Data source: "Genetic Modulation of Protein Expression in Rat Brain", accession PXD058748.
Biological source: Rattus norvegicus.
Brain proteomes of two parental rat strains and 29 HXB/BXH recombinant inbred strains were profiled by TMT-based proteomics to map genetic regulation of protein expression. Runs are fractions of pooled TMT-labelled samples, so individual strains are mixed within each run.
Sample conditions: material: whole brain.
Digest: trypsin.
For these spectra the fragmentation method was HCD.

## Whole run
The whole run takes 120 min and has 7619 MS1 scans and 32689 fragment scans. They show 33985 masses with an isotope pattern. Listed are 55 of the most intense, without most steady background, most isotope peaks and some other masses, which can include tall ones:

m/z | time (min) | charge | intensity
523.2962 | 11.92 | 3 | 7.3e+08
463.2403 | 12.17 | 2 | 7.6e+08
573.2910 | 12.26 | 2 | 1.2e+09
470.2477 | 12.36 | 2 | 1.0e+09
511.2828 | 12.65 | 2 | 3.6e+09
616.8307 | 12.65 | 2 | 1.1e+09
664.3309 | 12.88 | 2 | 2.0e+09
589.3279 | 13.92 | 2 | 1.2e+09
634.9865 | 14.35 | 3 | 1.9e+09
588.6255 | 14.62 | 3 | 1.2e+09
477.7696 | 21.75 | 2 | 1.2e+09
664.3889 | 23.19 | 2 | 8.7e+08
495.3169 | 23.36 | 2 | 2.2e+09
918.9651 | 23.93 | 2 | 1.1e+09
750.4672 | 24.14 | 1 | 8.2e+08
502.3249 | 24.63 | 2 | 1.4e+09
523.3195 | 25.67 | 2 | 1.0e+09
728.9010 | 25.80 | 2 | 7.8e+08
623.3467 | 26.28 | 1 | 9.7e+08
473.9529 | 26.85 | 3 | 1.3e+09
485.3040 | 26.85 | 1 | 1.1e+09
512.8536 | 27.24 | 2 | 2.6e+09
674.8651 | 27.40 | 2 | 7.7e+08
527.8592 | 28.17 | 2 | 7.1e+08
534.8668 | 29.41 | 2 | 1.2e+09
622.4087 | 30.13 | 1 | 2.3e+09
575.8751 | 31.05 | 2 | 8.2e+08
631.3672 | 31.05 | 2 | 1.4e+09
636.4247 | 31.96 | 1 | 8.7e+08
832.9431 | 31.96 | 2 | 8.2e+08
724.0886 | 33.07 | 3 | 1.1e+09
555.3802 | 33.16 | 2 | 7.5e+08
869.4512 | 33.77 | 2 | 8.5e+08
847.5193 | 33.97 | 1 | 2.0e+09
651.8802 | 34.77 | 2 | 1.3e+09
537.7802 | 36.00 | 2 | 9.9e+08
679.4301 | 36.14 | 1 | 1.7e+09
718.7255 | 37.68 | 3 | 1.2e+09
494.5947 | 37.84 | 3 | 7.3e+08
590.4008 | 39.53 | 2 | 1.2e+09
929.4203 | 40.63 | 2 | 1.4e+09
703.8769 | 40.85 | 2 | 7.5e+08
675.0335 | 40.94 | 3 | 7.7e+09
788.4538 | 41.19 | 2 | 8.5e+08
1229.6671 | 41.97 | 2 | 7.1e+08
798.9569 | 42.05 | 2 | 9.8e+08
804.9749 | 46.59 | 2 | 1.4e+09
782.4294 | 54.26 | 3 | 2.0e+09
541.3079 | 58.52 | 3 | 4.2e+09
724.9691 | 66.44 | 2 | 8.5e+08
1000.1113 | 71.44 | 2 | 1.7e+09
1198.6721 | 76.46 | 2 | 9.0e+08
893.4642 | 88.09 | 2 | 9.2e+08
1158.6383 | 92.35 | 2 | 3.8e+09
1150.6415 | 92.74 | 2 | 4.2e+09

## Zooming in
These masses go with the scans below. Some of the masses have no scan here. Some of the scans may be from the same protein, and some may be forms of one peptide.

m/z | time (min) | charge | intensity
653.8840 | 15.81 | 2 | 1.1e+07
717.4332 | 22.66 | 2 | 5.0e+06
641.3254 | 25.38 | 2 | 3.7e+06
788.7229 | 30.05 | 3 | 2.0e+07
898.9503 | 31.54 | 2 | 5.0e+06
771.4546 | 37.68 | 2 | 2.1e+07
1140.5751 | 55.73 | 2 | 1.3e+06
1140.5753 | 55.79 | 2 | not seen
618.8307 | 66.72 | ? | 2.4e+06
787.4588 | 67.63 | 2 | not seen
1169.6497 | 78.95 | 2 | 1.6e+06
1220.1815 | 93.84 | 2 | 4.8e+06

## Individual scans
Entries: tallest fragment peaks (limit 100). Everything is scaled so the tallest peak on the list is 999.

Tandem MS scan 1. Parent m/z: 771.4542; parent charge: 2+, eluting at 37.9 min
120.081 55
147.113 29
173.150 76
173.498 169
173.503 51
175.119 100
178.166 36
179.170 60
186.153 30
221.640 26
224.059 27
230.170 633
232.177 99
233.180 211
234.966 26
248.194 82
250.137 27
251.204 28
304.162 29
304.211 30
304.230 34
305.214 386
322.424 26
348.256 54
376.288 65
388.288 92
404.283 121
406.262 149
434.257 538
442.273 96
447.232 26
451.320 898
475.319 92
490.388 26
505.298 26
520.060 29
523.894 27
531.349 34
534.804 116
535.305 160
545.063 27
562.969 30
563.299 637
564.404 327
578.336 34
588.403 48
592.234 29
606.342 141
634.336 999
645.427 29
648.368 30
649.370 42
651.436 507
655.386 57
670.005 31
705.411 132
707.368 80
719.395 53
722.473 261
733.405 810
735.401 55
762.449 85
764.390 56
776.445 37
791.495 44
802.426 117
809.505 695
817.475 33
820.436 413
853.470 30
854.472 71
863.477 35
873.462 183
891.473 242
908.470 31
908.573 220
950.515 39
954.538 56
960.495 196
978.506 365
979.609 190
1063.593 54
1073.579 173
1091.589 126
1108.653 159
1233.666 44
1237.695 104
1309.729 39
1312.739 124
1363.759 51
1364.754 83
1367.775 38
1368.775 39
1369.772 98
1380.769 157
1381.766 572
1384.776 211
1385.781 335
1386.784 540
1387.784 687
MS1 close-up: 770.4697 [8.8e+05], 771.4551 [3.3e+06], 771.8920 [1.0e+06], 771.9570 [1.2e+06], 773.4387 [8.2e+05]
Labelled peaks: 451.320 (y1 +K(tmtpro)); 564.404 (y2 +L); 651.436 (y3 +S); 722.473 (y4 +A); 809.505 (y5 +S); 908.573 (y6 +V); 979.609 (y7 +A); 1108.653 (y8 +E); 434.257 (b1 +(tmtpro)-E); 563.299 (b2 +E); 634.336 (b3 +A); 733.405 (b4 +V); 820.436 (b5 +S); 891.473 (b6 +A); 978.506 (b7 +S); 1091.589 (b8 +L); 791.495 (y5-H2O); 802.426 (b5-H2O); 873.462 (b6-H2O); 960.495 (b7-H2O); 1073.579 (b8-H2O); 406.262 (a1); 535.305 (a2); 606.342 (a3); 705.411 (a4); 863.477 (a6); 950.515 (a7); 1063.593 (a8); 762.449 (precursor-H2O++); 305.214 (intact tag)
Possible sequences:
  (tmtpro)-EEAVSASLK(tmtpro) - high, 99%
Protein: Lumican (Lum, P51886)

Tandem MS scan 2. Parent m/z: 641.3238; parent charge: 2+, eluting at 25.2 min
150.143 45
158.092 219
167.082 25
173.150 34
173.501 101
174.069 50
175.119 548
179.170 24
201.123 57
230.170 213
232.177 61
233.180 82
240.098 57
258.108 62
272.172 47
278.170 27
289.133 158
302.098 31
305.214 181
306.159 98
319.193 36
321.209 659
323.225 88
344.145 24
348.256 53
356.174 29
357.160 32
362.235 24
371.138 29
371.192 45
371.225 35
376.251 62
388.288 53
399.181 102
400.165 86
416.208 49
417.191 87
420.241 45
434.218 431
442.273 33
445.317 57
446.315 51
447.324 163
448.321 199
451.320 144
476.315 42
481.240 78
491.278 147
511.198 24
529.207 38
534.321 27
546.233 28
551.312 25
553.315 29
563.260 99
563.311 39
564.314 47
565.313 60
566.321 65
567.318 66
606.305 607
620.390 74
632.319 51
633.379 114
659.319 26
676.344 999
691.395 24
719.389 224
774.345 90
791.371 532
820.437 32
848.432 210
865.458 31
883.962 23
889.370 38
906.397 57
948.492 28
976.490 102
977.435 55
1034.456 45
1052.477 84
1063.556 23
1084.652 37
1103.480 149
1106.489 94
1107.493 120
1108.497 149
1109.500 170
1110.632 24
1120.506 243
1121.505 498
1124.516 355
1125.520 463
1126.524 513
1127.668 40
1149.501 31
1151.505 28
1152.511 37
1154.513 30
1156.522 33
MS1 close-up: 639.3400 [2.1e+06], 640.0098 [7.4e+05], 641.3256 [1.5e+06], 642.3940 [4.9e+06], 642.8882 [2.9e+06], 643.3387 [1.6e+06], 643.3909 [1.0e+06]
Labelled peaks: 175.119 (y1 +R); 306.159 (y2 +M); 434.218 (y3 +Q); 563.260 (y4 +E); 676.344 (y5 +I); 791.371 (y6 +D); 906.397 (y7 +D); 376.251 (b1 +(tmtpro)-A); 491.278 (b2 +D); 606.305 (b3 +D); 719.389 (b4 +I); 848.432 (b5 +E); 976.490 (b6 +Q); 158.092 (y1-NH3); 289.133 (y2-NH3); 416.208 (y3-H2O); 417.191 (y3-NH3); 546.233 (y4-NH3); 659.319 (y5-NH3); 774.345 (y6-NH3); 889.370 (y7-NH3); 348.256 (a1); 691.395 (a4); 820.437 (a5); 948.492 (a6); 632.319 (precursor-H2O++); 240.098 (int(EQ-H2O)); 258.108 (int(EQ)); 344.145 (int(DDI)); 371.192 (int(IEQ)); 305.214 (intact tag)
Possible sequences:
  (tmtpro)-ADDIEQMR - high, 99%
Protein: TBC1 domain family member 9B (Tbc1d9b, F1LRL4)

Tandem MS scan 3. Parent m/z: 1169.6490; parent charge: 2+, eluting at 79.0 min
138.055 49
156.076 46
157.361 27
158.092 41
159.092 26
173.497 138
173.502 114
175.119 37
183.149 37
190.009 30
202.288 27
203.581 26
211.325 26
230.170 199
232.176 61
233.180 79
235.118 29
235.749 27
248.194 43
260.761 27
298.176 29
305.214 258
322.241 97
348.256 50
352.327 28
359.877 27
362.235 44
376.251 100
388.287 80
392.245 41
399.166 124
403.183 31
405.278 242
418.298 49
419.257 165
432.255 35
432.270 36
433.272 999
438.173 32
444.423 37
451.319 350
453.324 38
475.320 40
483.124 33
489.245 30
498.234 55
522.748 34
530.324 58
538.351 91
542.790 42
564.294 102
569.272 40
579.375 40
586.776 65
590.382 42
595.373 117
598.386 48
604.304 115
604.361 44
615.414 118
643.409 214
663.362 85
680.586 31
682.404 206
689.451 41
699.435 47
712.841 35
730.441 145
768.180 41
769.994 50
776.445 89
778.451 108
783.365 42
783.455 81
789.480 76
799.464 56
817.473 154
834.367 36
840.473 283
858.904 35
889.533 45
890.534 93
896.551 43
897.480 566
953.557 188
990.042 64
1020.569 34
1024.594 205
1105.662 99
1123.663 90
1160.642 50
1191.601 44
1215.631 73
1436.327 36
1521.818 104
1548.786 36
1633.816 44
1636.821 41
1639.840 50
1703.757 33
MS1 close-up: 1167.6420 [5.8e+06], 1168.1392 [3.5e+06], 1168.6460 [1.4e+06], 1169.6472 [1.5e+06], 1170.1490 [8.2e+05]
Labelled peaks: 451.319 (y1 +K(tmtpro)); 538.351 (y2 +S); 595.373 (y3 +G); 682.404 (y4 +S); 783.455 (y5 +T); 840.473 (y6 +G); 953.557 (y7 +L); 1024.594 (y8 +A); 1123.663 (y9 +V); 1521.818 (y12 +PWD); 433.272 (b1 +(tmtpro)-Q); 530.324 (b2 +P); 643.409 (b3 +I); 730.441 (b4 +S); 817.473 (b5 +S); 1215.631 (b8 +PWD); 1105.662 (y9-H2O); 799.464 (b5-H2O); 405.278 (a1); 615.414 (a3); 789.480 (a5); 1160.642 (precursor-H2O++); 298.176 (int(PIS)); 399.166 (int(PWD)); 498.234 (int(PWDV)); 569.272 (int(PWDVA)); 159.092 (W immonium); 305.214 (intact tag)
Possible sequences:
  (tmtpro)-QPISSPWDVALGTSGSK(tmtpro) - high, 99%
Protein: NHL repeat containing 2 (Nhlrc2, A0ABK0M4I3)

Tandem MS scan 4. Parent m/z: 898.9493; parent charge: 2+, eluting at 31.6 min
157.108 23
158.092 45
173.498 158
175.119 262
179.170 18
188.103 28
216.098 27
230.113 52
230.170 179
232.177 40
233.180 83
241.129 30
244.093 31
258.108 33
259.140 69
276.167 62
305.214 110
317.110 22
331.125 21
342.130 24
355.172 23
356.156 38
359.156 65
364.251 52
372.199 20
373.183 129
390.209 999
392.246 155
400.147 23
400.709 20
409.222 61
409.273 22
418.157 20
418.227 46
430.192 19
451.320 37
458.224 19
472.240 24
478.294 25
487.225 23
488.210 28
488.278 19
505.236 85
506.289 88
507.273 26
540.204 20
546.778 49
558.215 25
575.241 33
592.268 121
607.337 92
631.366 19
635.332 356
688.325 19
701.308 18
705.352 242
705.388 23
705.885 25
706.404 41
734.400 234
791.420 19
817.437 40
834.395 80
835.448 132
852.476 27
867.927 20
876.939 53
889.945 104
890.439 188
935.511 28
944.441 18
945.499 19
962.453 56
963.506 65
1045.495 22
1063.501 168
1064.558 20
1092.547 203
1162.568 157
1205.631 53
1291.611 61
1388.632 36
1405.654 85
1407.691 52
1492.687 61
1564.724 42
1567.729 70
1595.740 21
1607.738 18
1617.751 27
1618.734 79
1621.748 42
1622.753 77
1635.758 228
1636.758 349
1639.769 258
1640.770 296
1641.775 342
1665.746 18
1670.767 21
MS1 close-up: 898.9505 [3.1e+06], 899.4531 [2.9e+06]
Labelled peaks: 175.119 (y1 +R); 276.167 (y2 +T); 390.209 (y3 +N); 505.236 (y4 +D); 592.268 (y5 +S); 705.352 (y6 +I); 834.395 (y7 +E); 962.453 (y8 +Q); 1063.501 (y9 +T); 1162.568 (y10 +V); 1291.611 (y11 +E); 1405.654 (y12 +N); 392.246 (b1 +(tmtpro)-S); 506.289 (b2 +N); 635.332 (b3 +E); 734.400 (b4 +V); 835.448 (b5 +T); 963.506 (b6 +Q); 1092.547 (b7 +E); 1205.631 (b8 +I); 1407.691 (b10 +SD); 157.108 (y1-H2O); 158.092 (y1-NH3); 259.140 (y2-NH3); 372.199 (y3-H2O); 373.183 (y3-NH3); 487.225 (y4-H2O); 488.210 (y4-NH3); 575.241 (y5-NH3); 688.325 (y6-NH3); 944.441 (y8-H2O); 1045.495 (y9-H2O); 1388.632 (y12-NH3); 488.278 (b2-H2O); 817.437 (b5-H2O); 945.499 (b6-H2O); 364.251 (a1); 478.294 (a2); 607.337 (a3); 706.404 (a4); 935.511 (a6); 1064.558 (a7); 889.945 (precursor-H2O++); 890.439 (precursor-NH3++); 188.103 (int(NT-CO)); 216.098 (int(NT)); 230.113 (int(TQ)); 244.093 (int(NE)); 258.108 (int(QE)); 317.110 (int(SDN)); 331.125 (int(DNT)); 359.156 (int(TQE)); 418.157 (int(SDNT)); 430.192 (int(ISDN)); 458.224 (int(EVTQ)); 472.240 (int(TQEI)); 305.214 (intact tag)
Possible sequences:
  (tmtpro)-SNEVTQEISDNTR - high, 99%
Protein: Mitogen-activated protein kinase kinase kinase kinase 3 (Map4k3, Q924I2)

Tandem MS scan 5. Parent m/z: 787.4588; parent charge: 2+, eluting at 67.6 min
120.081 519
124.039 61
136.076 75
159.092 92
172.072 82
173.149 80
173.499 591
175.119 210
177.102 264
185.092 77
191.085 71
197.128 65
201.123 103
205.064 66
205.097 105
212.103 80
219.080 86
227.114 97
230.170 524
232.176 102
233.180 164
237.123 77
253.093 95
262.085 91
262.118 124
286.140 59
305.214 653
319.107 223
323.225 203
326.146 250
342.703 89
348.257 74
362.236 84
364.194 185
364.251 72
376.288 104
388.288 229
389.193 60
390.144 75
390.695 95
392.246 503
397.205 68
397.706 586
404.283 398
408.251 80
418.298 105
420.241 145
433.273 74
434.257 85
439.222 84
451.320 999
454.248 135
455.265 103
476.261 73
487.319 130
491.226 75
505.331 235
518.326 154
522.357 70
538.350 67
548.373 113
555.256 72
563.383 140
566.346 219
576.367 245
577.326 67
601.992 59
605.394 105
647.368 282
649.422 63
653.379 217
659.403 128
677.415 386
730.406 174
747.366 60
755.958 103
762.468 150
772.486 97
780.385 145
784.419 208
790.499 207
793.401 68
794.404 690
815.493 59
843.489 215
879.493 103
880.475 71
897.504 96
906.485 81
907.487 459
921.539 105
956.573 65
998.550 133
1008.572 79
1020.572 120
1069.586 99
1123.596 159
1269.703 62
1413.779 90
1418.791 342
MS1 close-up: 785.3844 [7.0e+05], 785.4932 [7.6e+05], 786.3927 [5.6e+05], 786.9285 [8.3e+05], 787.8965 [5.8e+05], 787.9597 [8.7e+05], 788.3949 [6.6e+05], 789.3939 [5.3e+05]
Labelled peaks: 451.320 (y1 +K(tmtpro)); 566.346 (y2 +D); 653.379 (y3 +S); 784.419 (y4 +M); 897.504 (y5 +L); 998.550 (y6 +T); 1069.586 (y7 +A); 392.246 (b1 +(tmtpro)-S); 505.331 (b2 +I); 576.367 (b3 +A); 677.415 (b4 +T); 790.499 (b5 +L); 921.539 (b6 +M); 1008.572 (b7 +S); 1123.596 (b8 +D); 879.493 (y5-H2O); 880.475 (y5-NH3); 487.319 (b2-H2O); 659.403 (b4-H2O); 772.486 (b5-H2O); 364.251 (a1); 548.373 (a3); 649.422 (a4); 305.214 (intact tag)
Possible sequences:
  (tmtpro)-SIATLMSDK(tmtpro) - high, 99%
Protein: Anion exchange protein 3 (Slc4a3, P23348)

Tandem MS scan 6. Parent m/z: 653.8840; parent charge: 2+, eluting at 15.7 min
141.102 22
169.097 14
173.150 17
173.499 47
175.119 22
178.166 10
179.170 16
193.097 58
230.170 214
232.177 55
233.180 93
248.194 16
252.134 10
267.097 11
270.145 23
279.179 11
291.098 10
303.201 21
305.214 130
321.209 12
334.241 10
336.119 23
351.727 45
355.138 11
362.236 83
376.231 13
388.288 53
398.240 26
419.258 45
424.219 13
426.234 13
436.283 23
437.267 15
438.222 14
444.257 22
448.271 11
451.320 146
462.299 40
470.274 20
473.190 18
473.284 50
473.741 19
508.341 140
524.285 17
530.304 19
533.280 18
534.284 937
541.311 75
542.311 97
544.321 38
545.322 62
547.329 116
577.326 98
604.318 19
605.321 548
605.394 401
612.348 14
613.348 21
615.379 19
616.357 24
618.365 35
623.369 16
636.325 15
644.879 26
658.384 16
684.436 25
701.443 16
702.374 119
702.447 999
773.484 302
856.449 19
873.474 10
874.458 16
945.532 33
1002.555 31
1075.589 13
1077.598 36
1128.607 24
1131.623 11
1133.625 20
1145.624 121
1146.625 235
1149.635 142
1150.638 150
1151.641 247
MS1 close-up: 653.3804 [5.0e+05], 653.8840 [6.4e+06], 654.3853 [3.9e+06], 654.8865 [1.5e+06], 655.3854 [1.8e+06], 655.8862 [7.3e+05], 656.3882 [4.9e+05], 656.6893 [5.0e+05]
Labelled peaks: 451.320 (y1 +K(tmtpro)); 508.341 (y2 +G); 605.394 (y3 +P); 702.447 (y4 +P); 351.727 (y4++); 773.484 (y5 +A); 945.532 (y7 +DG); 362.236 (b1 +(tmtpro)-G); 534.284 (b3 +DG); 605.321 (b4 +A); 702.374 (b5 +P); 856.449 (b7 +PG); 684.436 (y4-H2O); 334.241 (a1); 577.326 (a4); 644.879 (precursor-H2O++); 141.102 (int(AP-CO)); 169.097 (int(AP)); 252.134 (int(PPG)); 305.214 (intact tag)
Possible sequences:
  (tmtpro)-GDGAPPGK(tmtpro) - low, 40%
  (tmtpro)-GDAGPPGK(tmtpro) - very low, 25%

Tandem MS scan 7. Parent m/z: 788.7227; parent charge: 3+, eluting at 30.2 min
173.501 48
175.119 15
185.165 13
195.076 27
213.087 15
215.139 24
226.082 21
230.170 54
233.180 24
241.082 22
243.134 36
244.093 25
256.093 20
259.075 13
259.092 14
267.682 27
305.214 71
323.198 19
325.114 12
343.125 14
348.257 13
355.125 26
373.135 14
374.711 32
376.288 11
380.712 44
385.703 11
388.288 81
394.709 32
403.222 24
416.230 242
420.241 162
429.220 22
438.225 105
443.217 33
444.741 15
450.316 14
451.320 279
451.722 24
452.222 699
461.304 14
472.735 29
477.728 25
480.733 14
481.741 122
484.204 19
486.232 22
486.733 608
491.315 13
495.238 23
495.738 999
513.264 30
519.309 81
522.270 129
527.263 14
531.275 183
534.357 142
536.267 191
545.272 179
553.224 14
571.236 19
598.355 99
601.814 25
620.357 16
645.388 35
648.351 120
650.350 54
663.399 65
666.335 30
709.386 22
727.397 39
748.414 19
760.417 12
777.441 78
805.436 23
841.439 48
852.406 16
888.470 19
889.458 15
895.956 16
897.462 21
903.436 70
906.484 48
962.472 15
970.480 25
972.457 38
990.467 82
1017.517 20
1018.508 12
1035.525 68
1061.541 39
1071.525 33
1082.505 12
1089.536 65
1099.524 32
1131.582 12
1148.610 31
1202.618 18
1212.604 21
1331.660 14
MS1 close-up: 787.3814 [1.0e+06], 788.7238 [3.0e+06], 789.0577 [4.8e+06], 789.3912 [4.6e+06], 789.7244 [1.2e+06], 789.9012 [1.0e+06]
Labelled peaks: 451.320 (y1 +K(tmtpro)); 598.355 (y2 +M(ox)); 727.397 (y3 +E); 841.439 (y4 +N); 970.480 (y5 +E); 1099.524 (y6 +E); 1212.604 (y7 +I); 420.241 (b1 +(tmtpro)-D); 519.309 (b2 +V); 648.351 (b3 +E); 852.406 (b5 +M(ox)G); 534.357 (y2-CH4SO); 663.399 (y3-CH4SO); 709.386 (y3-H2O); 777.441 (y4-CH4SO); 906.484 (y5-CH4SO); 1035.525 (y6-CH4SO); 1082.505 (y6-NH3); 1148.610 (y7-CH4SO); 491.315 (a2); 620.357 (a3); 305.214 (intact tag)
Possible sequences:
  (tmtpro)-DVEM(ox)GNSVIEENEM(ox)K(tmtpro) - fairly high, 90%
Protein: Excitatory amino acid transporter 1 (Slc1a3, P24942)

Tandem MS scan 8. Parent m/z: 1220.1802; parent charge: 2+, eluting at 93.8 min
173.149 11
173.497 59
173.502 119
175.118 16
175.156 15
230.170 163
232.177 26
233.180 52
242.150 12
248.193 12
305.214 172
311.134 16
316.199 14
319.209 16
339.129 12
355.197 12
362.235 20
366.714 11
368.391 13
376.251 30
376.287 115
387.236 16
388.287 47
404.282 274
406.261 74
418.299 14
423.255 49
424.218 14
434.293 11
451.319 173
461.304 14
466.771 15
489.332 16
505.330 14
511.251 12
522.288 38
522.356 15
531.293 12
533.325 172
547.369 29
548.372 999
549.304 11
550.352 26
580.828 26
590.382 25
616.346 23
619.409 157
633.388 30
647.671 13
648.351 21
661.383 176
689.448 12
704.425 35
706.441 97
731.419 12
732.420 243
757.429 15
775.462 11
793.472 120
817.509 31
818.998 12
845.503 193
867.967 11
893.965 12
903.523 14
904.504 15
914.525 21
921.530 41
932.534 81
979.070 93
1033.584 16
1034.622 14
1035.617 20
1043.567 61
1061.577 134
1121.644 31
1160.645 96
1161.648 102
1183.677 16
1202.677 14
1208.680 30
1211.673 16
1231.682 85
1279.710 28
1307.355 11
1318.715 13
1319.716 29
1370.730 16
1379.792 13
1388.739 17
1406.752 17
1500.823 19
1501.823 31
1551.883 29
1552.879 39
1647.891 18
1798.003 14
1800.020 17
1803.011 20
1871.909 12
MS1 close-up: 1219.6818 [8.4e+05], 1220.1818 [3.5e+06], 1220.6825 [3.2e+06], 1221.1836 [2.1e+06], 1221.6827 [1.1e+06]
Labelled peaks: 451.319 (y1 +K(tmtpro)); 548.372 (y2 +P); 619.409 (y3 +A); 706.441 (y4 +S); 793.472 (y5 +S); 921.530 (y6 +Q); 1034.622 (y7 +L); 1121.644 (y8 +S); 1208.680 (y9 +S); 1279.710 (y10 +A); 404.282 (b1 +(tmtpro)-V); 533.325 (b2 +E); 661.383 (b3 +Q); 732.420 (b4 +A); 845.503 (b5 +L); 932.534 (b6 +S); 1061.577 (b7 +E); 1160.645 (b8 +V); 1231.682 (b9 +A); 1318.715 (b10 +S); 434.293 (y1-NH3); 775.462 (y5-H2O); 903.523 (y6-H2O); 904.504 (y6-NH3); 914.525 (b6-H2O); 1043.567 (b7-H2O); 1500.823 (b12-H2O); 376.287 (a1); 505.330 (a2); 633.388 (a3); 704.425 (a4); 817.509 (a5); 1033.584 (a7); 1211.673 (precursor-NH3++); 242.150 (int(LQ)); 305.214 (intact tag); 1161.648 (b8 isotope); 1501.823 (b12-H2O isotope)
Possible sequences:
  (tmtpro)-VEQALSEVASSLQSSAPK(tmtpro) - high, 99%
Protein: Tetratricopeptide repeat protein 7B (Ttc7b, A0A8I6A7F1)

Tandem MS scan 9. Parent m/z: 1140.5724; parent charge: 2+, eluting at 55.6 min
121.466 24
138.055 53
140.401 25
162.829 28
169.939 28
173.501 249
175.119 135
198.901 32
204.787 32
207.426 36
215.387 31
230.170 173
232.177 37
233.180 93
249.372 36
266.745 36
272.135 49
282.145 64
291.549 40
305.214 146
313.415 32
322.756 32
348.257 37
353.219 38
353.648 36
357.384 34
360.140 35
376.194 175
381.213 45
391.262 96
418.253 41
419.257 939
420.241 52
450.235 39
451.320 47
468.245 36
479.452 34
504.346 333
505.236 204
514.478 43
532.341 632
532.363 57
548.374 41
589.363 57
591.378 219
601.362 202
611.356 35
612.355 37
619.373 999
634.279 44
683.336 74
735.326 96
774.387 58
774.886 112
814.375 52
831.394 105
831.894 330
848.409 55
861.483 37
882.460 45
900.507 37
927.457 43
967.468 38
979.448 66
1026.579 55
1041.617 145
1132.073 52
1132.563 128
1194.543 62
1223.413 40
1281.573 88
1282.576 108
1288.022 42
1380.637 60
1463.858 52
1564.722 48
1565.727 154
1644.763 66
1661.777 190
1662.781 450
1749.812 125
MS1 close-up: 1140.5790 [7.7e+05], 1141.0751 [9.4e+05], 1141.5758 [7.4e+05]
Labelled peaks: 175.119 (y1 +R); 376.194 (y3 +SN); 505.236 (y4 +E); 634.279 (y5 +E); 735.326 (y6 +T); 848.409 (y7 +I); 979.448 (y8 +M); 1194.543 (y10 +SQ); 1281.573 (y11 +S); 1380.637 (y12 +V); 1564.722 (y14 +PS); 1661.777 (y15 +P); 831.394 (y15++); 419.257 (b1 +(tmtpro)-N); 532.341 (b2 +L); 619.373 (b3 +S); 900.507 (b6 +PPS); 272.135 (y2-NH3); 1644.763 (y15-NH3); 601.362 (b3-H2O); 391.262 (a1); 504.346 (a2); 591.378 (a3); 1132.073 (precursor-NH3++); 282.145 (int(SPP)); 360.140 (int(TEE)); 381.213 (int(PPSV)); 468.245 (int(PPSVS)); 305.214 (intact tag); 1282.576 (y11 isotope)
Possible sequences:
  (tmtpro)-NLSPPSVSSQMITEESNR - high, 99%
Protein: Ring finger protein 214 (Rnf214, D4A3V4)

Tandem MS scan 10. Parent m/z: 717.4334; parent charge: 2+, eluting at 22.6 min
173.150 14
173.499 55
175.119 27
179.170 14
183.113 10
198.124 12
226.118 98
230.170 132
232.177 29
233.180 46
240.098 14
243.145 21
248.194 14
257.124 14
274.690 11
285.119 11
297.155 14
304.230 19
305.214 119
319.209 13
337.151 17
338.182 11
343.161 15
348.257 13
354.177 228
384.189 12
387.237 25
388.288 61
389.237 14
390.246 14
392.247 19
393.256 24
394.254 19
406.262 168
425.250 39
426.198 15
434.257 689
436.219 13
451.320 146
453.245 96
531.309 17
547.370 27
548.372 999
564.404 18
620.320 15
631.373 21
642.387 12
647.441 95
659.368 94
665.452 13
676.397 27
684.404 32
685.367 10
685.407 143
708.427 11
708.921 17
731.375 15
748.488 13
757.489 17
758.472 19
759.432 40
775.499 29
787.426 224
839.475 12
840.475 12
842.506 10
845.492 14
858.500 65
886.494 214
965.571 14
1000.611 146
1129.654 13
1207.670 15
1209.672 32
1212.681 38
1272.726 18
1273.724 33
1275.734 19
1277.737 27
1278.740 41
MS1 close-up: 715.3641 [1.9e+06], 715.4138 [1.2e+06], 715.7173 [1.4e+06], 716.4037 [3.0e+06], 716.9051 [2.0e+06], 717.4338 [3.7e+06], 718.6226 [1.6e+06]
Labelled peaks: 451.320 (y1 +K(tmtpro)); 548.372 (y2 +P); 647.441 (y3 +V); 775.499 (y4 +Q); 1000.611 (y6 +PQ); 434.257 (b1 +(tmtpro)-E); 531.309 (b2 +P); 659.368 (b3 +Q); 787.426 (b4 +Q); 886.494 (b5 +V); 757.489 (y4-H2O); 758.472 (y4-NH3); 406.262 (a1); 631.373 (a3); 759.432 (a4); 858.500 (a5); 708.427 (precursor-H2O++); 708.921 (precursor-NH3++); 198.124 (int(PQ-CO)); 226.118 (int(PQ)); 257.124 (int(QQ)); 354.177 (int(PQQ)); 453.245 (int(PQQV)); 305.214 (intact tag)
Possible sequences:
  (tmtpro)-EPQQVPK(tmtpro) - high, 99%
Protein: Sorting nexin 19 (Snx19, D3ZXB9)

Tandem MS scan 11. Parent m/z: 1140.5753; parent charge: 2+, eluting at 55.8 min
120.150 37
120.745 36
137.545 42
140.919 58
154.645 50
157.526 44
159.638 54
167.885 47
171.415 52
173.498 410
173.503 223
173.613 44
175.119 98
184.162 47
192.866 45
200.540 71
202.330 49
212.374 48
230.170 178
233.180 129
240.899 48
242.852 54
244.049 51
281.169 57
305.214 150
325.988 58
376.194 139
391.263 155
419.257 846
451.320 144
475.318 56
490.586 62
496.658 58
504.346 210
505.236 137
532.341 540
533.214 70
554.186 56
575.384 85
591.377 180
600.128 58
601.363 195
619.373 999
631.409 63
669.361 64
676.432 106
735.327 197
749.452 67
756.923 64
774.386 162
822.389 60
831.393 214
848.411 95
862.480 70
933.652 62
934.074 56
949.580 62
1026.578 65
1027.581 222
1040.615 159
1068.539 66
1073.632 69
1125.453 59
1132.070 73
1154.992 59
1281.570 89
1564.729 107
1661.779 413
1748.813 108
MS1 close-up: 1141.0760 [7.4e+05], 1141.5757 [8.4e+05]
The same precursor as scan 9 and at about the same time. Shared peaks include scan 9's y3, y4, y6, y7, y11, y14, y15 and y15++.
Labelled peaks: 175.119 (y1 +R); 376.194 (y3 +SN); 505.236 (y4 +E); 735.327 (y6 +TE); 848.411 (y7 +I); 1281.570 (y11); 1564.729 (y14 +PSV); 1661.779 (y15 +P); 831.393 (y15++); 1748.813 (y16 +S); 419.257 (b1 +(tmtpro)-N); 532.341 (b2 +L); 619.373 (b3 +S); 822.389 (y15-H2O++); 601.363 (b3-H2O); 391.263 (a1); 504.346 (a2); 591.377 (a3); 1132.070 (precursor-NH3++); 305.214 (intact tag)
Possible sequences:
  (tmtpro)-NLSPPSVSSQMITEESNR - high, 99%
Protein: Ring finger protein 214 (Rnf214, D4A3V4)

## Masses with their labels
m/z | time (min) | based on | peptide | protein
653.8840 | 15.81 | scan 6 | (tmtpro)-GDGAPPGK(tmtpro) (only a guess) | -
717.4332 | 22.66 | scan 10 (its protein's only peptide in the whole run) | (tmtpro)-EPQQVPK(tmtpro) | Snx19 (rests on one peptide)
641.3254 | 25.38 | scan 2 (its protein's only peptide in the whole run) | (tmtpro)-ADDIEQMR | Tbc1d9b (rests on one peptide)
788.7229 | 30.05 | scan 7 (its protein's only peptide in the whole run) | (tmtpro)-DVEM(ox)GNSVIEENEM(ox)K(tmtpro) | Slc1a3 (rests on one peptide)
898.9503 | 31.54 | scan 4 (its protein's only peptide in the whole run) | (tmtpro)-SNEVTQEISDNTR | Map4k3 (rests on one peptide)
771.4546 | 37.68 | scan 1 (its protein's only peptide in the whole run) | (tmtpro)-EEAVSASLK(tmtpro) | Lum (rests on one peptide)
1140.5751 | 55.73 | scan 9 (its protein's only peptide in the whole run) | (tmtpro)-NLSPPSVSSQMITEESNR | Rnf214 (rests on one peptide)
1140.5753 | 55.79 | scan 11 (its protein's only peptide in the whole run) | (tmtpro)-NLSPPSVSSQMITEESNR | Rnf214 (rests on one peptide)
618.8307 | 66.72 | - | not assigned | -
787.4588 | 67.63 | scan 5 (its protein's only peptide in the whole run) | (tmtpro)-SIATLMSDK(tmtpro) | Slc4a3 (rests on one peptide)
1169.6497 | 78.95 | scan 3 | (tmtpro)-QPISSPWDVALGTSGSK(tmtpro) | Nhlrc2
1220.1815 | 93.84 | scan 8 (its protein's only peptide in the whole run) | (tmtpro)-VEQALSEVASSLQSSAPK(tmtpro) | Ttc7b (rests on one peptide)